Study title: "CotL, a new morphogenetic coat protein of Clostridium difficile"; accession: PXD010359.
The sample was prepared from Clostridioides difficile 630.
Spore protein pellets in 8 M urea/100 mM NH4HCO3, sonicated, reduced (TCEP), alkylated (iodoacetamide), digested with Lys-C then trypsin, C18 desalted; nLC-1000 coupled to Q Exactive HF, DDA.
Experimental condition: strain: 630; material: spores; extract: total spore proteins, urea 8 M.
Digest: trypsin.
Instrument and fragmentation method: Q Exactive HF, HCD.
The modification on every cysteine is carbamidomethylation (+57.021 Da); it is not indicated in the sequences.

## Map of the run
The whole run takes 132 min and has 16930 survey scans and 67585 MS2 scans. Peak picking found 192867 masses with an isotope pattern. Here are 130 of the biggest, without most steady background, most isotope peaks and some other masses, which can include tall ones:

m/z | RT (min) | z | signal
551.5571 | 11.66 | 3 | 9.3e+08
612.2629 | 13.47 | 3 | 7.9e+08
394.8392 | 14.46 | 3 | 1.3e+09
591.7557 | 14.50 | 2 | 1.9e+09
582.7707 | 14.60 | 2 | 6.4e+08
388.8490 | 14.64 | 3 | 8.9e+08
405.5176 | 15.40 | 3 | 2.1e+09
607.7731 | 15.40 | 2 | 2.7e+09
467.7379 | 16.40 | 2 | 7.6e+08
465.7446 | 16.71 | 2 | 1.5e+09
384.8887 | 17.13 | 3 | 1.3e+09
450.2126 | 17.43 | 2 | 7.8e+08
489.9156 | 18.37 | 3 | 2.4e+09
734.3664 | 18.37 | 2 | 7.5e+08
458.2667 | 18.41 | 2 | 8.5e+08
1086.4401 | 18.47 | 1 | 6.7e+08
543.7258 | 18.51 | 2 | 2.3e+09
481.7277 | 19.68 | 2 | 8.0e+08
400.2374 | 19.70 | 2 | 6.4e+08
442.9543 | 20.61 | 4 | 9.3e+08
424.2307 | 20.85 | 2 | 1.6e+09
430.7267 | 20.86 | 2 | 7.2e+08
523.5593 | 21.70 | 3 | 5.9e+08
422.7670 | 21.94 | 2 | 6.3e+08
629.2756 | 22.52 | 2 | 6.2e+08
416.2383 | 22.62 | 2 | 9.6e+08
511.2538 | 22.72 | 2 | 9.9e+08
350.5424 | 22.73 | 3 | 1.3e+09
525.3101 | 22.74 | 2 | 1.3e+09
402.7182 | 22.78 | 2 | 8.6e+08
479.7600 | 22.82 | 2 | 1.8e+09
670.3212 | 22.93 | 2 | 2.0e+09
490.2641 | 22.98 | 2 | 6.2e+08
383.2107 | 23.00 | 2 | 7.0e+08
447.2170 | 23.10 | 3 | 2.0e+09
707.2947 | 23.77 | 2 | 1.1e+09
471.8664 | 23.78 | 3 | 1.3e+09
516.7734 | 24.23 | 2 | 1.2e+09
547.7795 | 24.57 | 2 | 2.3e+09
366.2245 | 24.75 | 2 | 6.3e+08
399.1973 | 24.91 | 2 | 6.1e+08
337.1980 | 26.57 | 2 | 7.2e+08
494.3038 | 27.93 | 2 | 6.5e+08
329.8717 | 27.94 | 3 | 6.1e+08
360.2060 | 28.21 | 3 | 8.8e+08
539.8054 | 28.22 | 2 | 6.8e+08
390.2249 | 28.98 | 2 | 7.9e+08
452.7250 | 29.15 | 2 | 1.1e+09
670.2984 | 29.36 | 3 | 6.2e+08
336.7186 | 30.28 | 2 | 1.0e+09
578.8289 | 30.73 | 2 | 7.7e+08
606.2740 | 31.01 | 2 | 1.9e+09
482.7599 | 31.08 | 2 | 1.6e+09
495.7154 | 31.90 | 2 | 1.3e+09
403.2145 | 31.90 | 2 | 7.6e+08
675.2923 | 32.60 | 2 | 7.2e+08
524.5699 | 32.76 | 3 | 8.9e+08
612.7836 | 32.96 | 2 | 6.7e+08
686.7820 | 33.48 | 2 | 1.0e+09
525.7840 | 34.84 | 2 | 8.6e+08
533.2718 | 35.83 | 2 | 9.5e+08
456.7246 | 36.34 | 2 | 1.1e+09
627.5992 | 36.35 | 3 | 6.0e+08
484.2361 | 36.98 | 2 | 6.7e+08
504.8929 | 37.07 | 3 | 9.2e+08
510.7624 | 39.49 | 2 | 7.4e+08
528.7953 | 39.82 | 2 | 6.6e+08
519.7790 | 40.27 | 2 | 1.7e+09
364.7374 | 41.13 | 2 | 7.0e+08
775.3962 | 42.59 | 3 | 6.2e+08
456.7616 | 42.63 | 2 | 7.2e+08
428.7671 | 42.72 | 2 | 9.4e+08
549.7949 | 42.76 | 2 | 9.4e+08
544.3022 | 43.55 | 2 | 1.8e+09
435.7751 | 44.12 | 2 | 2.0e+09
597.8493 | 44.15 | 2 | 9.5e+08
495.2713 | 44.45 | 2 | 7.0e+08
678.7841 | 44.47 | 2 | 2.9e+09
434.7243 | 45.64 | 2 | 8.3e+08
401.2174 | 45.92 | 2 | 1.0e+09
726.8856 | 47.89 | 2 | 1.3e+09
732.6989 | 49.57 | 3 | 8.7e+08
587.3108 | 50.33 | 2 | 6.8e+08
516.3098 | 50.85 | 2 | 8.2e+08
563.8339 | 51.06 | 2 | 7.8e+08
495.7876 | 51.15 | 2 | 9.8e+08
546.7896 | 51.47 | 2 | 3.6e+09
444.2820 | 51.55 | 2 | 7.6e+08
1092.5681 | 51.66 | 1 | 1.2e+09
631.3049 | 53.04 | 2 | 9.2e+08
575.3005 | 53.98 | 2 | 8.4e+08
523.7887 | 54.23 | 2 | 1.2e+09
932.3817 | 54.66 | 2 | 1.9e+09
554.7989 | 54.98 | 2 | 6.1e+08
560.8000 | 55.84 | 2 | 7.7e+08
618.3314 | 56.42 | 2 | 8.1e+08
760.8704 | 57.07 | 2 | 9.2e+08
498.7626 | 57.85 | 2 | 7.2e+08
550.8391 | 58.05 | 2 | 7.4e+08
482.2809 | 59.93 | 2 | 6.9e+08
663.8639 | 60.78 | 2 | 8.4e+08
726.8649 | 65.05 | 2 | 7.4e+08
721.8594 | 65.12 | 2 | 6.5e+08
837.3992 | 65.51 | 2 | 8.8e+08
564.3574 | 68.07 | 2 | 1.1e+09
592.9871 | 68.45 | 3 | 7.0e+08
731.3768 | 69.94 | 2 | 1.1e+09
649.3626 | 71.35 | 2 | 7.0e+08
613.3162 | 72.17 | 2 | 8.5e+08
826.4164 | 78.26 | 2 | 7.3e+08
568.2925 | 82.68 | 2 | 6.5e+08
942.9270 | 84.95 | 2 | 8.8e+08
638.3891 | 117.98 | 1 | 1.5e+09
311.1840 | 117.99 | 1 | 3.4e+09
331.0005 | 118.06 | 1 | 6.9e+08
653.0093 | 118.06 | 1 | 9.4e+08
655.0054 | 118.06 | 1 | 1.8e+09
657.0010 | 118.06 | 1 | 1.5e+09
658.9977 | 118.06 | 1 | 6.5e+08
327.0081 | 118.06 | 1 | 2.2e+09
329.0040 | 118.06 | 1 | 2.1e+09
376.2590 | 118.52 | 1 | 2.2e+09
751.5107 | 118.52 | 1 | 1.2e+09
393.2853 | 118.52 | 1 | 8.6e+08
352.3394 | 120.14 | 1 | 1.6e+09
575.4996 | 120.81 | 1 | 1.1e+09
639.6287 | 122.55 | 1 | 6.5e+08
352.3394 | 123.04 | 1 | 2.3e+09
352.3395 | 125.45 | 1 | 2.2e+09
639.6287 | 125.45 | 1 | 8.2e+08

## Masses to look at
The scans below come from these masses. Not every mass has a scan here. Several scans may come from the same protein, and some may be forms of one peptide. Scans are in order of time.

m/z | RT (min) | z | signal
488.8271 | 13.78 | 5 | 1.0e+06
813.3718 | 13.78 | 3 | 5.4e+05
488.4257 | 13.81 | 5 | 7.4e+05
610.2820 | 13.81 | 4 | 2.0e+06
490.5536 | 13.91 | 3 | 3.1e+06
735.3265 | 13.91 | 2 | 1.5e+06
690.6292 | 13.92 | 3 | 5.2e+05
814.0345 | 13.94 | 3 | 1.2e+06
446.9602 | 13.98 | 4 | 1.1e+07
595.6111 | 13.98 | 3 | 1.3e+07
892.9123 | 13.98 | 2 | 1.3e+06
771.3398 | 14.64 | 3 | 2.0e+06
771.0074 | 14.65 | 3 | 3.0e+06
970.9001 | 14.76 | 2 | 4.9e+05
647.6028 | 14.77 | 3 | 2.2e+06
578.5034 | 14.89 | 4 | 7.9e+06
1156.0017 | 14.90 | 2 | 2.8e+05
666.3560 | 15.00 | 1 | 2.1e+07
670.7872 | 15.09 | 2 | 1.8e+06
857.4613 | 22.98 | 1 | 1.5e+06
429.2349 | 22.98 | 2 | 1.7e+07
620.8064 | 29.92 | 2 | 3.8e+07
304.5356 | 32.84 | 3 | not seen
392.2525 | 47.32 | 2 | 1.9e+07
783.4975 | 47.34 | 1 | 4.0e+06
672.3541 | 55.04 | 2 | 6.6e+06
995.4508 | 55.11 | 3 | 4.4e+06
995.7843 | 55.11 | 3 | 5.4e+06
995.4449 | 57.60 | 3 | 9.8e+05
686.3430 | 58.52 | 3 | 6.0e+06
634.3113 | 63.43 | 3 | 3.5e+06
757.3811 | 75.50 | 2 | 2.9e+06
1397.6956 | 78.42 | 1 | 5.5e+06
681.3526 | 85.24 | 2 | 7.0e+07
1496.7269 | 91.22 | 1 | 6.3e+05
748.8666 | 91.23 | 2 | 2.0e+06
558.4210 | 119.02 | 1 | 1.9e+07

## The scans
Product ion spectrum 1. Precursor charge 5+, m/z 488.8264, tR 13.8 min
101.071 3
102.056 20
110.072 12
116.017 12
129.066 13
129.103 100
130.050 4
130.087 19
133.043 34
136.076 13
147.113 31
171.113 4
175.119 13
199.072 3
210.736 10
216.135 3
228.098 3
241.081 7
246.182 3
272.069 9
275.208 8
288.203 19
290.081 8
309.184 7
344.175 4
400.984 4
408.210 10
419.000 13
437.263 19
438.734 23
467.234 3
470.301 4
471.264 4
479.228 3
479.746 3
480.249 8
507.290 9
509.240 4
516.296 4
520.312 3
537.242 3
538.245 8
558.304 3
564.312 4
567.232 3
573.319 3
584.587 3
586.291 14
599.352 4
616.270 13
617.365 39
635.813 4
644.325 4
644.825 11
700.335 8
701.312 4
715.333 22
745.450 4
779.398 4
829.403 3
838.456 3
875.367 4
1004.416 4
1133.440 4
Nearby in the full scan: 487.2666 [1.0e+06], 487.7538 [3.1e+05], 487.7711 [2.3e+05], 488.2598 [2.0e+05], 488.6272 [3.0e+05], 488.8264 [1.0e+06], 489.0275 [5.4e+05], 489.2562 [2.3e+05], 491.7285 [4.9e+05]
Peaks accounted for: 147.11 is y1 | 275.21 is y2 | 520.31 is y5 | 617.37 is y6 | 309.18 is y6++ | 745.45 is y7 | 437.26 is y9++ | 516.30 is y11++ | 573.32 is y12++ | 586.29 is b5 | 715.33 is b6 | 875.37 is b7 | 1004.42 is b8 | 1133.44 is b9 | 567.23 is b9++ | 129.10 is y1-H2O | 130.09 is y1-NH3 | 599.35 is y6-H2O | 507.29 is y11-H2O++ | 564.31 is y12-H2O++ | 644.33 is y13-H2O++ | 644.83 is y13-NH3++ | 102.06 is E immonium | 133.04 is C(cam) immonium
Proposed sequence: VNRSEECEECNGTGAKPGTSKK as its M+2 isotope - 95%; or VNRSEECEECN(deam)GTGAKPGTSKK as its M+1 isotope - 5%
The 1 Da shift has two readings: isotope or deamidation.
Protein: Chaperone protein DnaJ (dnaJ, Q182E7)

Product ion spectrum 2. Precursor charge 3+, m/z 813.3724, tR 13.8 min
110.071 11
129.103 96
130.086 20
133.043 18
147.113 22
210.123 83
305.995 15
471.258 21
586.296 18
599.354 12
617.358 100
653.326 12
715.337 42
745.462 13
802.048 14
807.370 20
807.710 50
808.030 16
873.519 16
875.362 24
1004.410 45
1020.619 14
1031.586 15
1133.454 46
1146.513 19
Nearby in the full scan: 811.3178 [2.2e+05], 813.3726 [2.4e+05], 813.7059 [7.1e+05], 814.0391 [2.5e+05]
Peaks accounted for: 147.11 is y1 | 617.36 is y6 | 745.46 is y7 | 873.52 is y9 | 1031.59 is y11 | 653.33 is y13++ | 586.30 is b5 | 715.34 is b6 | 875.36 is b7 | 1004.41 is b8 | 1133.45 is b9 | 1146.51 is b21++ | 129.10 is y1-H2O | 130.09 is y1-NH3 | 599.35 is y6-H2O | 807.37 is prec-H2O+++ | 807.71 is prec-NH3+++ | 471.26 is PGTSK internal | 133.04 is C(cam) immonium
Proposed sequence: VNRSEECEECNGTGAKPGTSKK - 90%
Protein: Chaperone protein DnaJ (dnaJ, Q182E7)

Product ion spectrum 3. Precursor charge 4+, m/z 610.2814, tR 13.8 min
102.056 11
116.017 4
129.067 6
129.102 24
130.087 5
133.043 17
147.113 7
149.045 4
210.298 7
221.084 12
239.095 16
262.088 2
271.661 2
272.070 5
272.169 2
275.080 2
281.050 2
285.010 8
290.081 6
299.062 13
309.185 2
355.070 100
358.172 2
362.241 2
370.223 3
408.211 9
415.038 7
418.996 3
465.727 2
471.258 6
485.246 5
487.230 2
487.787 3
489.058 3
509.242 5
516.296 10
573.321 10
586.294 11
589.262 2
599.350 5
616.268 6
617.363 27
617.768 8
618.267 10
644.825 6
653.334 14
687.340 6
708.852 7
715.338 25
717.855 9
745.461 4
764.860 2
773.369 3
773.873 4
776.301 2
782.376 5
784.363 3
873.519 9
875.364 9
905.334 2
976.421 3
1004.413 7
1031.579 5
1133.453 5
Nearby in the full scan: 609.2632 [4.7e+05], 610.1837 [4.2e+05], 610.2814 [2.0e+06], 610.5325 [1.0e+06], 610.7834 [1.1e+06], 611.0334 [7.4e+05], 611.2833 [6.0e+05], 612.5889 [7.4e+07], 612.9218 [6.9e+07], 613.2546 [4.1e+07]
The same neutral mass as scan 2, in a different charge state and at about the same time. The peaks in common include that scan's b8, b9, y1, y6, y7, y9, y11 and y13++.
Peaks accounted for: 147.11 is y1 | 362.24 is y3 | 617.36 is y6 | 309.19 is y6++ | 745.46 is y7 | 873.52 is y9 | 487.79 is y10++ | 1031.58 is y11 | 516.30 is y11++ | 573.32 is y12++ | 653.33 is y13++ | 717.86 is y14++ | 782.38 is y15++ | 370.22 is b3 | 586.29 is b5 | 715.34 is b6 | 358.17 is b6++ | 875.36 is b7 | 1004.41 is b8 | 1133.45 is b9 | 129.10 is y1-H2O | 130.09 is y1-NH3 | 599.35 is y6-H2O | 644.83 is y13-NH3++ | 708.85 is y14-H2O++ | 773.37 is y15-H2O++ | 773.87 is y15-NH3++ | 687.34 is a6 | 976.42 is a8 | 471.26 is PGTSK internal | 487.23 is NRSE internal | 102.06 is E immonium | 133.04 is C(cam) immonium
Proposed sequence: VNRSEECEECNGTGAKPGTSKK - 99%
Protein: Chaperone protein DnaJ (dnaJ, Q182E7)

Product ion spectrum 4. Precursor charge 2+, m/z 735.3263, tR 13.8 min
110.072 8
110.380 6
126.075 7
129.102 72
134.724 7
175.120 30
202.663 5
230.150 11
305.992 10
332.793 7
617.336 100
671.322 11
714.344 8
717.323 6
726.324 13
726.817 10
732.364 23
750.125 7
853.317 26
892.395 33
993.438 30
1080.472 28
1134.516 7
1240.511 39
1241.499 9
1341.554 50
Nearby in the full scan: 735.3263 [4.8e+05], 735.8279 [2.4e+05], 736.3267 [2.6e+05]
Peaks accounted for: 175.12 is y1 | 617.34 is y6 | 732.36 is y7 | 892.40 is y8 | 993.44 is y9 | 1080.47 is y10 | 1240.51 is y11 | 1341.55 is y12 | 230.15 is b2 | 853.32 is b7 | 726.32 is prec-H2O++ | 726.82 is prec-NH3++
Proposed sequence: KTCSTCN(deam)GTGQVR - 99%
Protein: Chaperone protein DnaJ (dnaJ, Q182E7)

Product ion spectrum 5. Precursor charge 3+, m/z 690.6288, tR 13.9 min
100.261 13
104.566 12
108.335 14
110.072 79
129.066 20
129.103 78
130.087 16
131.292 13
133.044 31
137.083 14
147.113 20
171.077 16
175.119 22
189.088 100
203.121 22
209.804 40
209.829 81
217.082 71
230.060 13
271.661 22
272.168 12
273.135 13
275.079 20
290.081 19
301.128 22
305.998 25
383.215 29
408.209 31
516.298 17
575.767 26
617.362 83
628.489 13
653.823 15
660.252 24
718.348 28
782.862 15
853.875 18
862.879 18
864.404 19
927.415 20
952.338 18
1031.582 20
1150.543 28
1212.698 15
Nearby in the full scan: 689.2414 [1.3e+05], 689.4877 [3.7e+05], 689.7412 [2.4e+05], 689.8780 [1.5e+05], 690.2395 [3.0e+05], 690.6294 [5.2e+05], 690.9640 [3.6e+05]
Relative to scan 2, this peptide measures about 368.23 Da lighter. Recurring here: that scan's y1, y6 and y11.
Peaks accounted for: 147.11 is y1 | 617.36 is y6 | 1031.58 is y11 | 516.30 is y11++ | 653.82 is y13++ | 718.35 is y14++ | 782.86 is y15++ | 862.88 is y16++ | 927.42 is y17++ | 217.08 is b2 | 129.10 is y1-H2O | 130.09 is y1-NH3 | 853.88 is y16-H2O++ | 189.09 is a2 | 133.04 is C(cam) immonium
Proposed sequence: SEECEECN(deam)GTGAKPGTSKK - 90%
Protein: Chaperone protein DnaJ (dnaJ, Q182E7)

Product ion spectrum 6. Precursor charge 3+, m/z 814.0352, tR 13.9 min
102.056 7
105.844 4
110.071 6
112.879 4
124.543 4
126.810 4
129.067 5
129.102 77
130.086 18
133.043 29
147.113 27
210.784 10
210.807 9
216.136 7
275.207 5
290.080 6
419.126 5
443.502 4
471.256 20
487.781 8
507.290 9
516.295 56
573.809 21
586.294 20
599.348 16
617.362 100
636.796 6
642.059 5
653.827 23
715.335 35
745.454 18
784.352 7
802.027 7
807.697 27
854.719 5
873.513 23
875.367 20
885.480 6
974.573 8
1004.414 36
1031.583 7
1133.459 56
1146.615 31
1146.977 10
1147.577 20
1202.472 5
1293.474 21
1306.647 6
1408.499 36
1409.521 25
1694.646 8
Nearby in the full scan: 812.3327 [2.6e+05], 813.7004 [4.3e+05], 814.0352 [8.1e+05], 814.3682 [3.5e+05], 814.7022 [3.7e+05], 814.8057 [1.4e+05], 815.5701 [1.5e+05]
Peaks accounted for: 147.11 is y1 | 275.21 is y2 | 617.36 is y6 | 745.45 is y7 | 873.51 is y9 | 974.57 is y10 | 487.78 is y10++ | 1031.58 is y11 | 516.30 is y11++ | 1146.62 is y12 | 573.81 is y12++ | 1306.65 is y13 | 653.83 is y13++ | 586.29 is b5 | 715.34 is b6 | 875.37 is b7 | 1004.41 is b8 | 1133.46 is b9 | 1293.47 is b10 | 1408.50 is b11 | 1694.65 is b15 | 1146.98 is b21++ | 129.10 is y1-H2O | 130.09 is y1-NH3 | 599.35 is y6-H2O | 507.29 is y11-H2O++ | 807.70 is prec-H2O+++ | 129.07 is GA internal | 216.14 is SK internal | 290.08 is EC internal | 419.13 is EEC internal | 471.26 is PGTSK internal | 102.06 is E immonium | 133.04 is C(cam) immonium
Proposed sequence: VNRSEECEECN(deam)GTGAKPGTSKK as its M+1 isotope - 90%
Protein: Chaperone protein DnaJ (dnaJ, Q182E7)

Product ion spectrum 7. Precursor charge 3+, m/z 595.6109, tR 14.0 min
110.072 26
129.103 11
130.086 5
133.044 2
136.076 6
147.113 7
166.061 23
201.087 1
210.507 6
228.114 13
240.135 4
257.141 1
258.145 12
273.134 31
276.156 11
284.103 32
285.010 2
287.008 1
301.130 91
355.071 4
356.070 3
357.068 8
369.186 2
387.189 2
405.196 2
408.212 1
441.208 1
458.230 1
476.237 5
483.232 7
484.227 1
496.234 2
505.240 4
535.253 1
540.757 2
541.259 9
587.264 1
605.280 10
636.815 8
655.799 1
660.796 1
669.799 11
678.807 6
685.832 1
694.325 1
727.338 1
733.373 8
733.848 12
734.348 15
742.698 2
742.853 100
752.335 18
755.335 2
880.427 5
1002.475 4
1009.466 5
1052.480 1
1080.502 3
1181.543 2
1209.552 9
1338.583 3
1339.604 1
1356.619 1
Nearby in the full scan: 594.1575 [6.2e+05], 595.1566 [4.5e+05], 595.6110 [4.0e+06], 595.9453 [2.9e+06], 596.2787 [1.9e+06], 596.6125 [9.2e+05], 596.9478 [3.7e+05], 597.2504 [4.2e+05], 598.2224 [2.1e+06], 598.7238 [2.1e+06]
Peaks accounted for: 147.11 is y1 | 276.16 is y2 | 405.20 is y3 | 476.24 is y4 | 605.28 is y5 | 733.37 is y6 | 1002.48 is y9 | 636.82 is y11++ | 694.33 is y12++ | 742.85 is y13++ | 541.26 is y14+++ | 301.13 is b2 | 755.34 is b13++ | 129.10 is y1-H2O | 130.09 is y1-NH3 | 258.15 is y2-H2O | 387.19 is y3-H2O | 458.23 is y4-H2O | 587.26 is y5-H2O | 733.85 is y13-H2O++ | 734.35 is y13-NH3++ | 273.13 is a2 | 201.09 is EA internal | 369.19 is PDR internal | 483.23 is PDRN internal | 110.07 is H immonium | 136.08 is Y immonium
Proposed sequence: YHPDRNPGDKEAEEK - 99%
Protein: Chaperone protein DnaJ (dnaJ, Q182E7)

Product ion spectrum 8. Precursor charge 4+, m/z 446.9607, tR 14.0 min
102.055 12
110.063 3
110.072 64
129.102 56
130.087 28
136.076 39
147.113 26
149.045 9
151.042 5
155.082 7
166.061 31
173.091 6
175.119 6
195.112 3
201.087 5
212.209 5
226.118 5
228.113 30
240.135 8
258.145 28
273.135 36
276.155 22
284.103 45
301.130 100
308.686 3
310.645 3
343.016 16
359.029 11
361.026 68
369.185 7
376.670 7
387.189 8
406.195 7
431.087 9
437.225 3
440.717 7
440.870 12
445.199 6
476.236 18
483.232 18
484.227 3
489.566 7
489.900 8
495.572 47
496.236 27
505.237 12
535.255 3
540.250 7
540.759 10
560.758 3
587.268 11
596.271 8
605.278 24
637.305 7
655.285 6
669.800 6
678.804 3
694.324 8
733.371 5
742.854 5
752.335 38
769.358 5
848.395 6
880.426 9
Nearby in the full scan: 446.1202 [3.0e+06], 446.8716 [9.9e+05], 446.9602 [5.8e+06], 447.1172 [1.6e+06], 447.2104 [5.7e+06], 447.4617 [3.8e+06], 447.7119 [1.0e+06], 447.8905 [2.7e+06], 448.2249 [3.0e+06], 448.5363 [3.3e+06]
Same neutral mass as scan 7, at another charge and at about the same time. Shared peaks include that scan's b2, y1, y2, y4, y5, y6, y12++ and y13++.
Peaks accounted for: 147.11 is y1 | 276.16 is y2 | 476.24 is y4 | 605.28 is y5 | 733.37 is y6 | 848.40 is y7 | 694.32 is y12++ | 742.85 is y13++ | 495.57 is y13+++ | 406.20 is y14++++ | 301.13 is b2 | 129.10 is y1-H2O | 130.09 is y1-NH3 | 258.15 is y2-H2O | 387.19 is y3-H2O | 587.27 is y5-H2O | 273.14 is a2 | 155.08 is PG internal | 173.09 is EA-CO internal | 201.09 is EA internal | 369.19 is PDR internal | 483.23 is PDRN internal | 637.31 is PDRNPG internal | 102.06 is E immonium | 110.07 is H immonium | 136.08 is Y immonium
Proposed sequence: YHPDRNPGDKEAEEK - 99%
Protein: Chaperone protein DnaJ (dnaJ, Q182E7)

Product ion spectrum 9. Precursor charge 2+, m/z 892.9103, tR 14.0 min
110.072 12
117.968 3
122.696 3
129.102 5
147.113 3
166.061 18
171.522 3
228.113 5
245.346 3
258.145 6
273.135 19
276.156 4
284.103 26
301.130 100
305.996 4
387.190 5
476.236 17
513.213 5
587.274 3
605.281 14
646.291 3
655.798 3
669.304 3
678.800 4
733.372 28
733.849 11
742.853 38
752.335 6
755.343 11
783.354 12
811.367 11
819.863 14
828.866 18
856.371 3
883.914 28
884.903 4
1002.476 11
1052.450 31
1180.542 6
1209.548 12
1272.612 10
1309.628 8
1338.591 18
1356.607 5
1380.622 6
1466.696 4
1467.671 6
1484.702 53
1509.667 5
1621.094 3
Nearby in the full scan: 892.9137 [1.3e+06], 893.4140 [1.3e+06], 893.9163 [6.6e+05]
The same neutral mass as scan 7, at another charge and at about the same time. Shared peaks include scan 7's b13++, y1, y2, y4, y5, y6, y9 and y13++.
Peaks accounted for: 147.11 is y1 | 276.16 is y2 | 476.24 is y4 | 605.28 is y5 | 733.37 is y6 | 1002.48 is y9 | 1272.61 is y11 | 1484.70 is y13 | 742.85 is y13++ | 811.37 is y14++ | 301.13 is b2 | 513.21 is b4 | 669.30 is b5 | 783.35 is b6 | 1052.45 is b9 | 1180.54 is b10 | 1380.62 is b12 | 1509.67 is b13 | 755.34 is b13++ | 819.86 is b14++ | 129.10 is y1-H2O | 258.15 is y2-H2O | 387.19 is y3-H2O | 587.27 is y5-H2O | 1466.70 is y13-H2O | 1467.67 is y13-NH3 | 733.85 is y13-H2O++ | 646.29 is b11-H2O++ | 273.14 is a2 | 883.91 is prec-H2O++ | 110.07 is H immonium
Proposed sequence: YHPDRNPGDKEAEEK - 99%
Protein: Chaperone protein DnaJ (dnaJ, Q182E7)

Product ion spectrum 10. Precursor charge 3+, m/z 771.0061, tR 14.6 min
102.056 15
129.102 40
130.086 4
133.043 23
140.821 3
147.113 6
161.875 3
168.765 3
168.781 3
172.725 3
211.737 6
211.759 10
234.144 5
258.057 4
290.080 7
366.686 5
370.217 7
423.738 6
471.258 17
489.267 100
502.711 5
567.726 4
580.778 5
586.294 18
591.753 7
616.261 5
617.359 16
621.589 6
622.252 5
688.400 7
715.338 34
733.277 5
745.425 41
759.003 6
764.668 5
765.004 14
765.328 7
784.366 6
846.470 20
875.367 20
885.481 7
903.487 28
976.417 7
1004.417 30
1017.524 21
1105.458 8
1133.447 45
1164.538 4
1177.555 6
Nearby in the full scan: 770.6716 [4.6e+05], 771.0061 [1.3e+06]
Peaks accounted for: 147.11 is y1 | 234.14 is y2 | 489.27 is y5 | 617.36 is y6 | 688.40 is y7 | 745.43 is y8 | 846.47 is y9 | 423.74 is y9++ | 903.49 is y10 | 1017.52 is y11 | 1177.56 is y12 | 370.22 is b3 | 586.29 is b5 | 715.34 is b6 | 875.37 is b7 | 1004.42 is b8 | 502.71 is b8++ | 1133.45 is b9 | 129.10 is y1-H2O | 130.09 is y1-NH3 | 471.26 is y5-H2O | 885.48 is y10-H2O | 580.78 is y12-NH3++ | 976.42 is a8 | 1105.46 is a9 | 764.67 is prec-H2O+++ | 765.00 is prec-NH3+++ | 290.08 is EC internal | 102.06 is E immonium | 133.04 is C(cam) immonium
Proposed sequence: VNRSEECEECNGTGAKPGTSK as its M+1 isotope - 95%
Protein: Chaperone protein DnaJ (dnaJ, Q182E7)

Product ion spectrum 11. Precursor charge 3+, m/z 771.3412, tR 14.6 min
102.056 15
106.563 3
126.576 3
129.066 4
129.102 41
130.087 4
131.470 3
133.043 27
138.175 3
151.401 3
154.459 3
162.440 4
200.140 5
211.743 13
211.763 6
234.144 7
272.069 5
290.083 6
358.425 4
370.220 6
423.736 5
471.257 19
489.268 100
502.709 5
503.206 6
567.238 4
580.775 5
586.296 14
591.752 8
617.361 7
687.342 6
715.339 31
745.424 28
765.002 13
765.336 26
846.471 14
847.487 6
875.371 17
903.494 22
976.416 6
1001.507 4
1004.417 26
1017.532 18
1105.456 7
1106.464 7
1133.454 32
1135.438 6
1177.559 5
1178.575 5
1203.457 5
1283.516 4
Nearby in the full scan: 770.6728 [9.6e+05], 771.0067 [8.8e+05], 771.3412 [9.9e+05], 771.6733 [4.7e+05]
Peaks accounted for: 234.14 is y2 | 489.27 is y5 | 617.36 is y6 | 745.42 is y8 | 846.47 is y9 | 423.74 is y9++ | 903.49 is y10 | 1017.53 is y11 | 1177.56 is y12 | 370.22 is b3 | 586.30 is b5 | 715.34 is b6 | 875.37 is b7 | 1004.42 is b8 | 502.71 is b8++ | 1133.45 is b9 | 567.24 is b9++ | 129.10 is y1-H2O | 130.09 is y1-NH3 | 471.26 is y5-H2O | 580.78 is y12-NH3++ | 687.34 is a6 | 976.42 is a8 | 1105.46 is a9 | 765.00 is prec-NH3+++ | 129.07 is GA internal | 200.14 is AK internal | 272.07 is EC-H2O internal | 290.08 is EC internal | 102.06 is E immonium | 133.04 is C(cam) immonium | 503.21 is b8++ 13C | 765.34 is prec-NH3+++ 13C | 1106.46 is a9 13C
Proposed sequence: VNRSEECEECNGTGAKPGTSK as its M+2 isotope - 98%
Protein: Chaperone protein DnaJ (dnaJ, Q182E7)

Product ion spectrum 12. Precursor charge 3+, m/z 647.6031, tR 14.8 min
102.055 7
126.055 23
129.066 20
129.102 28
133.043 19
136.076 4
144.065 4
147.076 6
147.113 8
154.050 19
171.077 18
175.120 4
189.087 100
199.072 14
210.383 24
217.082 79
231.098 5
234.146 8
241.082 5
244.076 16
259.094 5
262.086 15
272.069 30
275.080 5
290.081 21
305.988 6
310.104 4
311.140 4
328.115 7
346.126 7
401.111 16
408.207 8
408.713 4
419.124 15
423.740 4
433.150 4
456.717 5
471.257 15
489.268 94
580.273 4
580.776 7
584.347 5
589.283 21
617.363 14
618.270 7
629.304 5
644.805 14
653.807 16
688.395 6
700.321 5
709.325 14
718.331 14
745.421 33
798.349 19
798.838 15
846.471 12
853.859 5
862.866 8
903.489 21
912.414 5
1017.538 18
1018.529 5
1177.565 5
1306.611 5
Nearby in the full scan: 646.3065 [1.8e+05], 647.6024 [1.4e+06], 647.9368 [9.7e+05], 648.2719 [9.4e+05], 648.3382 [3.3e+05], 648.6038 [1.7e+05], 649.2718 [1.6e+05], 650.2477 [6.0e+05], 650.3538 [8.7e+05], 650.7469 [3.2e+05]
Compared with scan 5, this peptide measures about 129.08 Da lighter. Recurring here: that scan's b2 and y1. Moved by the same mass, divided by the ion's charge: that scan's y13++ to 589.28 (y12++ here), y14++ to 653.81 (y13++ here), y15++ to 718.33 (y14++ here), y16++ to 798.35 (y15++ here), y17++ to 862.87 (y16++ here).
Peaks accounted for: 147.11 is y1 | 234.15 is y2 | 489.27 is y5 | 617.36 is y6 | 688.40 is y7 | 745.42 is y8 | 846.47 is y9 | 423.74 is y9++ | 903.49 is y10 | 1017.54 is y11 | 1177.57 is y12 | 589.28 is y12++ | 1306.61 is y13 | 653.81 is y13++ | 718.33 is y14++ | 798.35 is y15++ | 862.87 is y16++ | 217.08 is b2 | 346.13 is b3 | 129.10 is y1-H2O | 471.26 is y5-H2O | 580.27 is y12-H2O++ | 580.78 is y12-NH3++ | 644.81 is y13-H2O++ | 709.33 is y14-H2O++ | 853.86 is y16-H2O++ | 199.07 is b2-H2O | 328.12 is b3-H2O | 189.09 is a2 | 129.07 is GA internal | 231.10 is EE-CO internal | 241.08 is EE-H2O internal | 259.09 is EE internal | 262.09 is EC-CO internal | 272.07 is EC-H2O internal | 275.08 is CN internal | 290.08 is EC internal | 401.11 is EEC-H2O internal | 419.12 is EEC internal | 433.15 is CNGT internal | 102.06 is E immonium | 133.04 is C(cam) immonium
Proposed sequence: SEECEECNGTGAKPGTSK - 99%
Protein: Chaperone protein DnaJ (dnaJ, Q182E7)

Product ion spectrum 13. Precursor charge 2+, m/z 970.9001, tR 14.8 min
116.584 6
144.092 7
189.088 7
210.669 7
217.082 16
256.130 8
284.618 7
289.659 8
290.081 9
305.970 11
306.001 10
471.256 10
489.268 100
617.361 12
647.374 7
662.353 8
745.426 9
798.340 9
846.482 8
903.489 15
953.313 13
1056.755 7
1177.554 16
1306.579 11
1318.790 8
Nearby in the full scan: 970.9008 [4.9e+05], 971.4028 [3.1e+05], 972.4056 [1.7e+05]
Same neutral mass as scan 12, at another charge and at about the same time. The peaks in common include that scan's b2, y5, y6, y8, y9, y10, y12 and y15++.
Peaks accounted for: 489.27 is y5 | 617.36 is y6 | 745.43 is y8 | 846.48 is y9 | 903.49 is y10 | 1177.55 is y12 | 798.34 is y15++ | 217.08 is b2 | 471.26 is y5-H2O | 189.09 is a2 | 256.13 is PGT internal | 290.08 is EC internal
Proposed sequence: SEECEECNGTGAKPGTSK - 90%
Protein: Chaperone protein DnaJ (dnaJ, Q182E7)

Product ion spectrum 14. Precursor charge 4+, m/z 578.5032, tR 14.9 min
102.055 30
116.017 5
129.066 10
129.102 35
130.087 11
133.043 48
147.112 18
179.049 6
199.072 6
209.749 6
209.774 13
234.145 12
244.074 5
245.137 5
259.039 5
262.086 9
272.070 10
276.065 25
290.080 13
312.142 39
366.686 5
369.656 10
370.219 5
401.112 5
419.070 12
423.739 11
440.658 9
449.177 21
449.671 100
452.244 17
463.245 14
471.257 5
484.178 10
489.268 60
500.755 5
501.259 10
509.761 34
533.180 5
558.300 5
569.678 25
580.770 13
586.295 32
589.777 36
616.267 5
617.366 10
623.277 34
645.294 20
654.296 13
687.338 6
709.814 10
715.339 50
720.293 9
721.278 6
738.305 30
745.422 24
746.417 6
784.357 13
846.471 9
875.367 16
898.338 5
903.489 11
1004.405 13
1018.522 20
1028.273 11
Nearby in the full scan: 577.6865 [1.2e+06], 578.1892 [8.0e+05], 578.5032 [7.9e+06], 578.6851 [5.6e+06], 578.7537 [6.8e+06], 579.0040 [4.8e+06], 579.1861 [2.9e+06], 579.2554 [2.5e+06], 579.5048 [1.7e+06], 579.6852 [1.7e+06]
Against scan 2, the neutral mass is about 127.11 Da lighter. Shared peaks include that scan's b5, b6, b7, b8 and y1. Shifted by that mass, divided by the ion's charge: that scan's y13++ to 589.78 (y12++ here).
Peaks accounted for: 147.11 is y1 | 234.15 is y2 | 489.27 is y5 | 245.14 is y5++ | 617.37 is y6 | 745.42 is y8 | 846.47 is y9 | 423.74 is y9++ | 903.49 is y10 | 452.24 is y10++ | 1018.52 is y11 | 509.76 is y11++ | 589.78 is y12++ | 654.30 is y13++ | 370.22 is b3 | 586.30 is b5 | 715.34 is b6 | 875.37 is b7 | 1004.41 is b8 | 129.10 is y1-H2O | 130.09 is y1-NH3 | 471.26 is y5-H2O | 500.76 is y11-H2O++ | 580.77 is y12-H2O++ | 645.29 is y13-H2O++ | 709.81 is y14-H2O++ | 558.30 is a5 | 687.34 is a6 | 129.07 is GA internal | 262.09 is EC-CO internal | 272.07 is EC-H2O internal | 276.07 is CN(deam) internal | 290.08 is EC internal | 102.06 is E immonium | 133.04 is C(cam) immonium
Proposed sequence: VNRSEECEECN(deam)GTGAKPGTSK - 99%
Protein: Chaperone protein DnaJ (dnaJ, Q182E7)

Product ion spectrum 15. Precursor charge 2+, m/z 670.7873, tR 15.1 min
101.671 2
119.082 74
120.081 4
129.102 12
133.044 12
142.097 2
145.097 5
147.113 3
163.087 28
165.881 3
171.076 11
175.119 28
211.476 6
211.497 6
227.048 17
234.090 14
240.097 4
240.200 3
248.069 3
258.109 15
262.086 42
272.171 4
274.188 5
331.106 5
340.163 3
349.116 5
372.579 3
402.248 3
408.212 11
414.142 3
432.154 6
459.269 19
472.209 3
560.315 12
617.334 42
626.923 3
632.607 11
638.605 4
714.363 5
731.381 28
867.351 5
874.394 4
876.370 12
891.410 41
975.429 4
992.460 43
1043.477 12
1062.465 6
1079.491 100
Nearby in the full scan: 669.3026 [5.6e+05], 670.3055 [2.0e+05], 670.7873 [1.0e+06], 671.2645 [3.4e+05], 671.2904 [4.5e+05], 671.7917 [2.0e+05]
Peaks accounted for: 175.12 is y1 | 274.19 is y2 | 402.25 is y3 | 459.27 is y4 | 560.32 is y5 | 617.33 is y6 | 731.38 is y7 | 891.41 is y8 | 992.46 is y9 | 1079.49 is y10 | 262.09 is b2 | 349.12 is b3 | 975.43 is y9-NH3 | 1062.47 is y10-NH3 | 331.11 is b3-H2O | 432.15 is b4-H2O | 234.09 is a2 | 248.07 is CS internal | 133.04 is C(cam) immonium
Proposed sequence: TCSTCNGTGQVR - 99%
Protein: Chaperone protein DnaJ (dnaJ, Q182E7)

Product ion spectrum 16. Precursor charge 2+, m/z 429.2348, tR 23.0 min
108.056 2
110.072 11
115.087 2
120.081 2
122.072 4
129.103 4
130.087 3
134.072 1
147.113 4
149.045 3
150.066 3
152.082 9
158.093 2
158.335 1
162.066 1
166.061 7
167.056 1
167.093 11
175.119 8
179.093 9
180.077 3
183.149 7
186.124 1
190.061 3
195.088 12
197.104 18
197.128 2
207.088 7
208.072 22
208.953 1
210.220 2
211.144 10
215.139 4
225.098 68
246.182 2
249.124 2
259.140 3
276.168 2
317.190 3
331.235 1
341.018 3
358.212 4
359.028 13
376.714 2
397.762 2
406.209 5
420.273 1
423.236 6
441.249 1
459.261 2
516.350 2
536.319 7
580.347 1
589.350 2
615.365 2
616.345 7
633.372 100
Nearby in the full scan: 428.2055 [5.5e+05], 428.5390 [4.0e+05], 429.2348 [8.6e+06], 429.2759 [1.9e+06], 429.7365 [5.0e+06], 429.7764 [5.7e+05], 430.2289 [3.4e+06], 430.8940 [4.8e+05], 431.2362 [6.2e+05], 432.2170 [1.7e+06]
Peaks accounted for: 175.12 is y1 | 276.17 is y2 | 423.24 is y3 | 536.32 is y4 | 633.37 is y5 | 317.19 is y5++ | 225.10 is b2 | 158.09 is y1-NH3 | 259.14 is y2-NH3 | 406.21 is y3-NH3 | 615.37 is y5-H2O | 616.35 is y5-NH3 | 376.71 is y6-H2O++ | 207.09 is b2-H2O | 197.10 is a2 | 183.15 is PL-CO internal | 211.14 is PL internal | 249.12 is FT internal | 358.21 is PLF internal | 459.26 is PLFT internal | 110.07 is H immonium | 120.08 is F immonium
Proposed sequence: SHPLFTR - 99%
Protein: Chaperone protein DnaJ (dnaJ, Q182E7)

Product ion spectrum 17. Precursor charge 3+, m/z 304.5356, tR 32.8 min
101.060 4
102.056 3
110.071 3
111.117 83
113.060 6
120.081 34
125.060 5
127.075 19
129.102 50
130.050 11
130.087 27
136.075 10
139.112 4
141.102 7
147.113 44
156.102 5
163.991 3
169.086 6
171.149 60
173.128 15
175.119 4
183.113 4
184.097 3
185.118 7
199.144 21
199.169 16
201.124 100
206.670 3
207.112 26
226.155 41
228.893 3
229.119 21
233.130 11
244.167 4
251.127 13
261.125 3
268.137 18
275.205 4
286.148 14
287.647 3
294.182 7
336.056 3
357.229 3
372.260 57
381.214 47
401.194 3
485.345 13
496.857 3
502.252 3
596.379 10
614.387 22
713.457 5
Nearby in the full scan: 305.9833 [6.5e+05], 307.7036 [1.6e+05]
Peaks accounted for: 147.11 is y1 | 275.21 is y2 | 372.26 is y3 | 485.35 is y4 | 614.39 is y5 | 713.46 is y6 | 357.23 is y6++ | 199.14 is b2 | 129.10 is y1-H2O | 130.09 is y1-NH3 | 596.38 is y5-H2O | 171.15 is a2 | 102.06 is E immonium
Proposed sequence: VVVEIPKK - 99%
Protein: Chaperone protein DnaJ (dnaJ, Q182E7)

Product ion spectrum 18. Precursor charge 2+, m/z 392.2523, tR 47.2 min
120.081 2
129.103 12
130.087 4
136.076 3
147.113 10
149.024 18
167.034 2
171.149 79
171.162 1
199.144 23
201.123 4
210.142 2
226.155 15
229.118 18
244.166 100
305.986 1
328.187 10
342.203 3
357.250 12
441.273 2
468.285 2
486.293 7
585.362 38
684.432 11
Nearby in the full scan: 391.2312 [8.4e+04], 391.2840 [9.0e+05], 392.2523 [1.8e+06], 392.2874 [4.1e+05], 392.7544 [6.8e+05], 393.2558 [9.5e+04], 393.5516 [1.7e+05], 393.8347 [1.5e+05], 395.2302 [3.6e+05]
Relative to scan 17, this peptide measures about 128.09 Da lighter. Recurring here: that scan's b2 and y1. Shifted by that mass: that scan's y3 to 244.17 (y2 here), y4 to 357.25 (y3 here), y5 to 486.29 (y4 here), y6 to 585.36 (y5 here).
Peaks accounted for: 147.11 is y1 | 244.17 is y2 | 357.25 is y3 | 486.29 is y4 | 585.36 is y5 | 684.43 is y6 | 199.14 is b2 | 129.10 is y1-H2O | 130.09 is y1-NH3 | 226.16 is y2-H2O | 468.29 is y4-H2O | 171.15 is a2 | 201.12 is VE-CO internal | 229.12 is VE internal | 328.19 is VVE internal | 342.20 is VEI internal | 441.27 is VVEI internal
Proposed sequence: VVVEIPK - 99%
Protein: Chaperone protein DnaJ (dnaJ, Q182E7)

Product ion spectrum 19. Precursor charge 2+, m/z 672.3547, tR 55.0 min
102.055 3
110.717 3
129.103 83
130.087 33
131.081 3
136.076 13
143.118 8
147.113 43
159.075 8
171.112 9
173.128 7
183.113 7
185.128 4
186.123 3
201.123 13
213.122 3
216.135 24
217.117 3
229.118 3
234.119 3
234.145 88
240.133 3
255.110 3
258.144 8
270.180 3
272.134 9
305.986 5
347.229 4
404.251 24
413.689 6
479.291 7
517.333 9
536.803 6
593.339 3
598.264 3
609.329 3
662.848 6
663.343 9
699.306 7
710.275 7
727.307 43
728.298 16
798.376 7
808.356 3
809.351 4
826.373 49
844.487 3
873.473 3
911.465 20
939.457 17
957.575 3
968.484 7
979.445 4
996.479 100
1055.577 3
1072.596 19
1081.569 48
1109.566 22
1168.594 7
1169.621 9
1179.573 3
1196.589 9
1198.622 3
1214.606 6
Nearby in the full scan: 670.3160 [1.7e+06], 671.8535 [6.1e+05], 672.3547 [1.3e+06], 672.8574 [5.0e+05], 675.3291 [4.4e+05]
Peaks accounted for: 147.11 is y1 | 234.15 is y2 | 347.23 is y3 | 404.25 is y4 | 517.33 is y5 | 272.13 is b2 | 598.26 is b4 | 727.31 is b5 | 826.37 is b6 | 413.69 is b6++ | 939.46 is b7 | 996.48 is b8 | 1109.57 is b9 | 1196.59 is b10 | 129.10 is y1-H2O | 130.09 is y1-NH3 | 216.14 is y2-H2O | 217.12 is y2-NH3 | 1168.59 is y10-H2O | 255.11 is b2-NH3 | 710.28 is b5-NH3 | 808.36 is b6-H2O | 809.35 is b6-NH3 | 979.45 is b8-NH3 | 1179.57 is b10-NH3 | 699.31 is a5 | 798.38 is a6 | 911.47 is a7 | 968.48 is a8 | 1081.57 is a9 | 662.85 is prec-H2O++ | 663.34 is prec-NH3++ | 143.12 is LG-CO internal | 171.11 is LG internal | 173.13 is IS-CO internal | 183.11 is IS-H2O internal | 201.12 is IS internal | 229.12 is EV internal | 240.13 is GIS-H2O internal | 258.14 is GIS internal | 270.18 is VLG internal | 102.06 is E immonium | 136.08 is Y immonium
Proposed sequence: RDYYEVLGISK as its M+1 isotope - 99%
Protein: Chaperone protein DnaJ (dnaJ, Q182E7)

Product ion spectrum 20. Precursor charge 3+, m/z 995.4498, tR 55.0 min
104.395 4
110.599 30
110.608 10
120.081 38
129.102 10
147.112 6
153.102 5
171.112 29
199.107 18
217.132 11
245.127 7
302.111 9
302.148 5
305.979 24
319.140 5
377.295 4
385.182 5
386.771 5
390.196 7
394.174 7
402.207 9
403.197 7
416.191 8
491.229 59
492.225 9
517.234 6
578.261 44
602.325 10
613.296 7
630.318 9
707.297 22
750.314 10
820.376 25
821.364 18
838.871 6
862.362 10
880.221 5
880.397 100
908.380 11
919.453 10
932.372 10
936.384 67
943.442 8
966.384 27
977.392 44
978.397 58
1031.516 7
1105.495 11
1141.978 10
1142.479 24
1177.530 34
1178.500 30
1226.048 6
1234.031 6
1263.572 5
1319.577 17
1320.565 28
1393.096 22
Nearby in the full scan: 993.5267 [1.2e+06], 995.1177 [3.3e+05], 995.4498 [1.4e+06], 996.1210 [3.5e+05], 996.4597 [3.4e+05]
Peaks accounted for: 147.11 is y1 | 394.17 is y3 | 491.23 is y4 | 578.26 is y5 | 707.30 is y6 | 820.38 is y7 | 919.45 is y8 | 1105.50 is y10 | 1263.57 is y12 | 1141.98 is y21++ | 1177.53 is y22++ | 1234.03 is y23++ | 1319.58 is y25++ | 1393.10 is y26++ | 199.11 is b2 | 403.20 is b4 | 517.23 is b5 | 630.32 is b6 | 1031.52 is b10 | 129.10 is y1-H2O | 385.18 is b4-H2O | 613.30 is b6-NH3 | 880.40 is b17-H2O++ | 171.11 is a2 | 602.33 is a6 | 217.13 is PF-CO internal | 245.13 is PF internal | 302.15 is PFG internal | 319.14 is FGN internal | 402.21 is ASSR internal | 416.19 is PFGN internal | 120.08 is F immonium | 1142.48 is y21++ 13C
Proposed sequence: TPFGNIASSRPCSACNGTGEVIESPCSK as its M+1 isotope - 95%
Protein: Chaperone protein DnaJ (dnaJ, Q182E7)

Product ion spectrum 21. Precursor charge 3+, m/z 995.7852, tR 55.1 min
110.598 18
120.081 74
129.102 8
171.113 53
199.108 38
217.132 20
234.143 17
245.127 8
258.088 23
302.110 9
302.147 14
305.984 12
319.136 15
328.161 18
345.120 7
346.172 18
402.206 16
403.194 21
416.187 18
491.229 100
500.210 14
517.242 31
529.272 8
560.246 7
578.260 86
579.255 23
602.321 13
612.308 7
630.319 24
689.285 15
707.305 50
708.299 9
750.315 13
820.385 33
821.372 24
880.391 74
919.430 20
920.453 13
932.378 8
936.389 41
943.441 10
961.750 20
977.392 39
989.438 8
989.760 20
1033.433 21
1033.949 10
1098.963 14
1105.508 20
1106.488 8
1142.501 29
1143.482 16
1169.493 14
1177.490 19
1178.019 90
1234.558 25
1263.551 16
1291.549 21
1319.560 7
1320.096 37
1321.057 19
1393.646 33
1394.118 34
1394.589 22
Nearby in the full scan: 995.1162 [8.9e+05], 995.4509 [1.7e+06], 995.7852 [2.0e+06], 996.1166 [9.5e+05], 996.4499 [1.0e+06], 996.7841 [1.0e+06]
Peaks accounted for: 234.14 is y2 | 491.23 is y4 | 578.26 is y5 | 707.31 is y6 | 820.39 is y7 | 1105.51 is y10 | 977.39 is y18++ | 1098.96 is y20++ | 1142.50 is y21++ | 1178.02 is y22++ | 1234.56 is y23++ | 1291.55 is y24++ | 1320.10 is y25++ | 880.39 is y25+++ | 199.11 is b2 | 346.17 is b3 | 403.19 is b4 | 517.24 is b5 | 630.32 is b6 | 1033.43 is b20++ | 129.10 is y1-H2O | 560.25 is y5-H2O | 689.29 is y6-H2O | 1169.49 is y22-NH3++ | 328.16 is b3-H2O | 500.21 is b5-NH3 | 612.31 is b6-H2O | 171.11 is a2 | 989.44 is prec-H2O+++ | 989.76 is prec-NH3+++ | 217.13 is PF-CO internal | 245.13 is PF internal | 258.09 is PC internal | 302.15 is PFG internal | 345.12 is PCS internal | 402.21 is ASSR internal | 529.27 is PFGNI internal | 120.08 is F immonium
Proposed sequence: TPFGNIASSRPCSACN(deam)GTGEVIESPCSK as its M+1 isotope - 85%
Protein: Chaperone protein DnaJ (dnaJ, Q182E7)

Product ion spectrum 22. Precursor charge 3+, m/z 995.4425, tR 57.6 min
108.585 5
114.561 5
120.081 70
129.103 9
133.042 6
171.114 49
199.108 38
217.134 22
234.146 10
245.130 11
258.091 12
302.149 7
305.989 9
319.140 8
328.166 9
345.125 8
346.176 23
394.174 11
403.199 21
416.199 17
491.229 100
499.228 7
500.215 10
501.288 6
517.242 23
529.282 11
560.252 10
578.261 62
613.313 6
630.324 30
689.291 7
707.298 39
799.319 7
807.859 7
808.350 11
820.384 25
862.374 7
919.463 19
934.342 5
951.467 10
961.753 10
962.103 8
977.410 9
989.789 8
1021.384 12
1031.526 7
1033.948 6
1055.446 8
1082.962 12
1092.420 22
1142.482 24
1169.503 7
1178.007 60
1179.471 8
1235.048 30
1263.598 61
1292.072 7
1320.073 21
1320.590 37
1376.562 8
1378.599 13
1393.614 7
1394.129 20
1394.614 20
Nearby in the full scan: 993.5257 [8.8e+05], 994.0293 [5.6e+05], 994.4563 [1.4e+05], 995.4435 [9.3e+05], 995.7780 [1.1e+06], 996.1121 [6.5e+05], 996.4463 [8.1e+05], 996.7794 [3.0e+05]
Peaks accounted for: 234.15 is y2 | 394.17 is y3 | 491.23 is y4 | 578.26 is y5 | 707.30 is y6 | 820.38 is y7 | 919.46 is y8 | 1263.60 is y12 | 1378.60 is y13 | 977.41 is y18++ | 1055.45 is y19++ | 1142.48 is y21++ | 1178.01 is y22++ | 1320.07 is y25++ | 1393.61 is y26++ | 199.11 is b2 | 346.18 is b3 | 403.20 is b4 | 517.24 is b5 | 630.32 is b6 | 1031.53 is b10 | 1082.96 is b21++ | 129.10 is y1-H2O | 560.25 is y5-H2O | 689.29 is y6-H2O | 1169.50 is y22-NH3++ | 328.17 is b3-H2O | 499.23 is b5-H2O | 500.22 is b5-NH3 | 171.11 is a2 | 217.13 is PF-CO internal | 245.13 is PF internal | 258.09 is PC internal | 302.15 is PFG internal | 319.14 is FGN internal | 345.13 is PCS internal | 120.08 is F immonium | 133.04 is C(cam) immonium
Proposed sequence: TPFGNIASSRPCSACN(deam)GTGEVIESPCSK - 98%
Protein: Chaperone protein DnaJ (dnaJ, Q182E7)

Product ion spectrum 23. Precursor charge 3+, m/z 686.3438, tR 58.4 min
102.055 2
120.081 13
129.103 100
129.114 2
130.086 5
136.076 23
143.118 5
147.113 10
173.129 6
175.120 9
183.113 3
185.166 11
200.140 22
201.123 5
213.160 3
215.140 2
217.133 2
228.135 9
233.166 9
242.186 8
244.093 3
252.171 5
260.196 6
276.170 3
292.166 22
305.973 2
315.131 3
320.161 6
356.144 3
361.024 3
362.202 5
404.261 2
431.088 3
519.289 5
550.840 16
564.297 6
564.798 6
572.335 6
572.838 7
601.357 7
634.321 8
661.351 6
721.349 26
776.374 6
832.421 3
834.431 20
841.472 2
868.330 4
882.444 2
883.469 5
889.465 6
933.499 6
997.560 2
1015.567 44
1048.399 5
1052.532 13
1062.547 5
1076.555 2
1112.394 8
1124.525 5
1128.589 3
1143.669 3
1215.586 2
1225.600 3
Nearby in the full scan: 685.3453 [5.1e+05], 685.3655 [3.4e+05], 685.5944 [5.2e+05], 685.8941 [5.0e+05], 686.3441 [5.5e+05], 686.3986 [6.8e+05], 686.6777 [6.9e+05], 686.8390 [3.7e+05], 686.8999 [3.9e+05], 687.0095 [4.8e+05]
Peaks accounted for: 175.12 is y1 | 404.26 is y3 | 519.29 is y4 | 634.32 is y5 | 721.35 is y6 | 834.43 is y7 | 933.50 is y8 | 1062.55 is y9 | 1225.60 is y10 | 276.17 is b2 | 832.42 is b7 | 1124.53 is b9 | 315.13 is NEA internal | 102.06 is E immonium | 120.08 is F immonium | 129.11 is R immonium | 136.08 is Y immonium
Proposed sequence: FKEINEAYEVLSDDTKR - 99%
Protein: Chaperone protein DnaJ (dnaJ, Q182E7)

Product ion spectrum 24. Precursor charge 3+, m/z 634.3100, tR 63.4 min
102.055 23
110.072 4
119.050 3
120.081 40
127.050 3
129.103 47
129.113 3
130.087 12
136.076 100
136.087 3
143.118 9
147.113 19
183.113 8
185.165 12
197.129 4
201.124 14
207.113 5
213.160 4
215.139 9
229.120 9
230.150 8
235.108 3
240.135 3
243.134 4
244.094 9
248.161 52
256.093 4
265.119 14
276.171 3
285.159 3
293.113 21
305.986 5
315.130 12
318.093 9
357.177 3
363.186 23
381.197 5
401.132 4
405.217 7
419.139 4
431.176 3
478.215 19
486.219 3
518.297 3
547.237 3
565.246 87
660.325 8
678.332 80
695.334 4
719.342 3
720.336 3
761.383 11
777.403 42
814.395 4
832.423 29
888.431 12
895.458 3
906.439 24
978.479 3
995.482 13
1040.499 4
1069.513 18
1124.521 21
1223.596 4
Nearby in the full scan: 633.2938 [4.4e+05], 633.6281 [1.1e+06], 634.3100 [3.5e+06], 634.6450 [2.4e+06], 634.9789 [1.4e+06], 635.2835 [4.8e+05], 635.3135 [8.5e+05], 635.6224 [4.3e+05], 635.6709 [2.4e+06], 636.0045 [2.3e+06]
Relative to scan 23, this peptide measures about 156.10 Da lighter. The peaks in common include scan 23's b2, b7 and b9. Shifted by that mass: that scan's y3 to 248.16 (y2 here), y4 to 363.19 (y3 here), y5 to 478.22 (y4 here), y6 to 565.25 (y5 here), y7 to 678.33 (y6 here).
Peaks accounted for: 147.11 is y1 | 248.16 is y2 | 363.19 is y3 | 478.22 is y4 | 565.25 is y5 | 678.33 is y6 | 777.40 is y7 | 906.44 is y8 | 1069.51 is y9 | 276.17 is b2 | 405.22 is b3 | 518.30 is b4 | 761.38 is b6 | 381.20 is b6++ | 832.42 is b7 | 995.48 is b8 | 1124.52 is b9 | 1223.60 is b10 | 129.10 is y1-H2O | 130.09 is y1-NH3 | 230.15 is y2-H2O | 547.24 is y5-H2O | 660.33 is y6-H2O | 888.43 is y8-H2O | 183.11 is LS-H2O internal | 185.17 is VL-CO internal | 201.12 is LS internal | 207.11 is AY-CO internal | 213.16 is VL internal | 215.14 is EI-CO internal | 229.12 is EV internal | 235.11 is AY internal | 243.13 is EI internal | 244.09 is NE internal | 265.12 is YE-CO internal | 293.11 is YE internal | 315.13 is NEA internal | 318.09 is SDD internal | 357.18 is EIN internal | 419.14 is SDDT internal | 431.18 is LSDD internal | 486.22 is EINE internal | 102.06 is E immonium | 120.08 is F immonium | 136.08 is Y immonium
Proposed sequence: FKEINEAYEVLSDDTK - 99%
Protein: Chaperone protein DnaJ (dnaJ, Q182E7)

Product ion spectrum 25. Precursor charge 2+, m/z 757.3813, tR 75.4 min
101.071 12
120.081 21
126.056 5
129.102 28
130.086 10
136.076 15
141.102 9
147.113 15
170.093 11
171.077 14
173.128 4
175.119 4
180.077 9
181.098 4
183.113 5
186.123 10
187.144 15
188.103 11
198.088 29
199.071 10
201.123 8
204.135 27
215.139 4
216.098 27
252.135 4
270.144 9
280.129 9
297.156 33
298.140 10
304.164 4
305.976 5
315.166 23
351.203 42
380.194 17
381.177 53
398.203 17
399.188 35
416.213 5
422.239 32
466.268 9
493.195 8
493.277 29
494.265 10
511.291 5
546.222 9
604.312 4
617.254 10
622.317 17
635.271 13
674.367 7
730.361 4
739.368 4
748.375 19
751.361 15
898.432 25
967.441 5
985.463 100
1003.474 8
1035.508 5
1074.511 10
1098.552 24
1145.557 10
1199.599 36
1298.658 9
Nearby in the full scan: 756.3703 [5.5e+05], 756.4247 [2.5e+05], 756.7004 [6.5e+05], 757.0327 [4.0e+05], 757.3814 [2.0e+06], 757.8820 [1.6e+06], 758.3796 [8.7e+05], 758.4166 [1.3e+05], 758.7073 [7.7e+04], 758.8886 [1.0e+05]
Peaks accounted for: 147.11 is y1 | 204.14 is y2 | 351.20 is y3 | 422.24 is y4 | 493.28 is y5 | 622.32 is y6 | 751.36 is y7 | 898.43 is y8 | 985.46 is y9 | 1098.55 is y10 | 1199.60 is y11 | 1298.66 is y12 | 216.10 is b2 | 315.17 is b3 | 416.21 is b4 | 129.10 is y1-H2O | 130.09 is y1-NH3 | 186.12 is y2-H2O | 604.31 is y6-H2O | 198.09 is b2-H2O | 199.07 is b2-NH3 | 297.16 is b3-H2O | 298.14 is b3-NH3 | 398.20 is b4-H2O | 399.19 is b4-NH3 | 511.29 is b5-H2O | 1003.47 is b9-H2O | 1074.51 is b10-H2O | 1145.56 is b11-H2O | 101.07 is a1 | 188.10 is a2 | 748.38 is prec-H2O++ | 173.13 is VT-CO internal | 183.11 is VT-H2O internal | 187.14 is TI-CO internal | 201.12 is VT internal | 215.14 is TI internal | 493.20 is SFEE internal | 120.08 is F immonium
Proposed sequence: QSVTISFEEAAFGK - 99%
Protein: Chaperone protein DnaJ (dnaJ, Q182E7)

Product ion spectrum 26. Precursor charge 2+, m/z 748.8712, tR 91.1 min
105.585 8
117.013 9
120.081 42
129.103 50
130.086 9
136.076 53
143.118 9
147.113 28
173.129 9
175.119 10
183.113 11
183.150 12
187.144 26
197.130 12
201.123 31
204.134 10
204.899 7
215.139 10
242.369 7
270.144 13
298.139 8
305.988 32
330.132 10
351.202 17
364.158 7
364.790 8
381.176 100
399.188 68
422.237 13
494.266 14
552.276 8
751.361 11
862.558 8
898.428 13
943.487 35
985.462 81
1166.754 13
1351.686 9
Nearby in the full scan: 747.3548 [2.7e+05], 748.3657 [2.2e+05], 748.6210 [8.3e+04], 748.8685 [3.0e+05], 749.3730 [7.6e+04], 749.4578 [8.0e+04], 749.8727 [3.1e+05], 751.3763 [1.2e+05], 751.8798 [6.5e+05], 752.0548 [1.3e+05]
Against scan 25, this peptide measures about 17.02 Da lighter. Shared peaks include that scan's y1, y2, y3, y4, y7, y8 and y9. Moved by the same mass: that scan's b3 to 298.14, b4 to 399.19.
Peaks accounted for: 147.11 is y1 | 204.13 is y2 | 351.20 is y3 | 422.24 is y4 | 751.36 is y7 | 898.43 is y8 | 985.46 is y9 | 298.14 is b3 | 399.19 is b4 | 129.10 is y1-H2O | 130.09 is y1-NH3 | 381.18 is b4-H2O | 494.27 is b5-H2O | 270.14 is a3 | 173.13 is VT-CO internal | 183.11 is VT-H2O internal | 187.14 is TI-CO internal | 197.13 is TI-H2O internal | 201.12 is VT internal | 215.14 is TI internal | 330.13 is EEA internal | 120.08 is F immonium
Proposed sequence: (pyro)-QSVTISFEEAAFGK - 90%
Protein: Chaperone protein DnaJ (dnaJ, Q182E7)

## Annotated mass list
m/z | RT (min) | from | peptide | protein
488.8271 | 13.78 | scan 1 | VNRSEECEECNGTGAKPGTSKK as its M+2 isotope | dnaJ
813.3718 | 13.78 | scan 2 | VNRSEECEECNGTGAKPGTSKK | dnaJ
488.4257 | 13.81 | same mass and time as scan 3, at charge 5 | VNRSEECEECNGTGAKPGTSKK | dnaJ
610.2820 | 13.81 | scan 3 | VNRSEECEECNGTGAKPGTSKK | dnaJ
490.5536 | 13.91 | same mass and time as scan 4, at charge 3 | KTCSTCN(deam)GTGQVR | dnaJ
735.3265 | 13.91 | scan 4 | KTCSTCN(deam)GTGQVR | dnaJ
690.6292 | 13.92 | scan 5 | SEECEECN(deam)GTGAKPGTSKK | dnaJ
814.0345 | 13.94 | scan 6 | VNRSEECEECN(deam)GTGAKPGTSKK as its M+1 isotope | dnaJ
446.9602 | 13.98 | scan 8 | YHPDRNPGDKEAEEK | dnaJ
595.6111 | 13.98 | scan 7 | YHPDRNPGDKEAEEK | dnaJ
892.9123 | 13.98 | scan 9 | YHPDRNPGDKEAEEK | dnaJ
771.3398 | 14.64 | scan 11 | VNRSEECEECNGTGAKPGTSK as its M+2 isotope | dnaJ
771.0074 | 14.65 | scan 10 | VNRSEECEECNGTGAKPGTSK as its M+1 isotope | dnaJ
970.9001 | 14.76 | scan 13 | SEECEECNGTGAKPGTSK | dnaJ
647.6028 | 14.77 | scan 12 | SEECEECNGTGAKPGTSK | dnaJ
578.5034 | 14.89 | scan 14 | VNRSEECEECN(deam)GTGAKPGTSK | dnaJ
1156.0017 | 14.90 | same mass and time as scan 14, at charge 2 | VNRSEECEECN(deam)GTGAKPGTSK | dnaJ
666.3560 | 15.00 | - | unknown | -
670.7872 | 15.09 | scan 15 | TCSTCNGTGQVR | dnaJ
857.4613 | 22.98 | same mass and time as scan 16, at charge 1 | SHPLFTR | dnaJ
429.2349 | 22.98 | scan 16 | SHPLFTR | dnaJ
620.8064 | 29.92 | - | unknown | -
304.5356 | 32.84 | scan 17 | VVVEIPKK | dnaJ
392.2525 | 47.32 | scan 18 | VVVEIPK | dnaJ
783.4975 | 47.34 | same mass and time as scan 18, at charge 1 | VVVEIPK | dnaJ
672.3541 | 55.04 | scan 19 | RDYYEVLGISK as its M+1 isotope | dnaJ
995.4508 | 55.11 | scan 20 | TPFGNIASSRPCSACNGTGEVIESPCSK as its M+1 isotope | dnaJ
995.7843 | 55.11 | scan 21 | TPFGNIASSRPCSACN(deam)GTGEVIESPCSK as its M+1 isotope | dnaJ
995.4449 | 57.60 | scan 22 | TPFGNIASSRPCSACN(deam)GTGEVIESPCSK | dnaJ
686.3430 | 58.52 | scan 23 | FKEINEAYEVLSDDTKR | dnaJ
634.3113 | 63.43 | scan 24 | FKEINEAYEVLSDDTK | dnaJ
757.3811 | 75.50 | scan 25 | QSVTISFEEAAFGK | dnaJ
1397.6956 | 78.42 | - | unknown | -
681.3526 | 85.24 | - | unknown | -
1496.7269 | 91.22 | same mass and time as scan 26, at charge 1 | (pyro)-QSVTISFEEAAFGK | dnaJ
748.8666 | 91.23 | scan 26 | (pyro)-QSVTISFEEAAFGK | dnaJ
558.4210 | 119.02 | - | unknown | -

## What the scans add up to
- Scans 1, 2, 3, 4, 5, 6, 7, 8, 9, 10, 11, 12, 13, 14, 15, 16, 17, 18, 19, 20, 21, 22, 23, 24, 25 and 26: 15 peptides of Chaperone protein DnaJ (dnaJ, Q182E7). These scans cover residues 5-15, 33-64, 129-142, 148-181, 186-213, 266-272 and 339-346 of its 384 residues.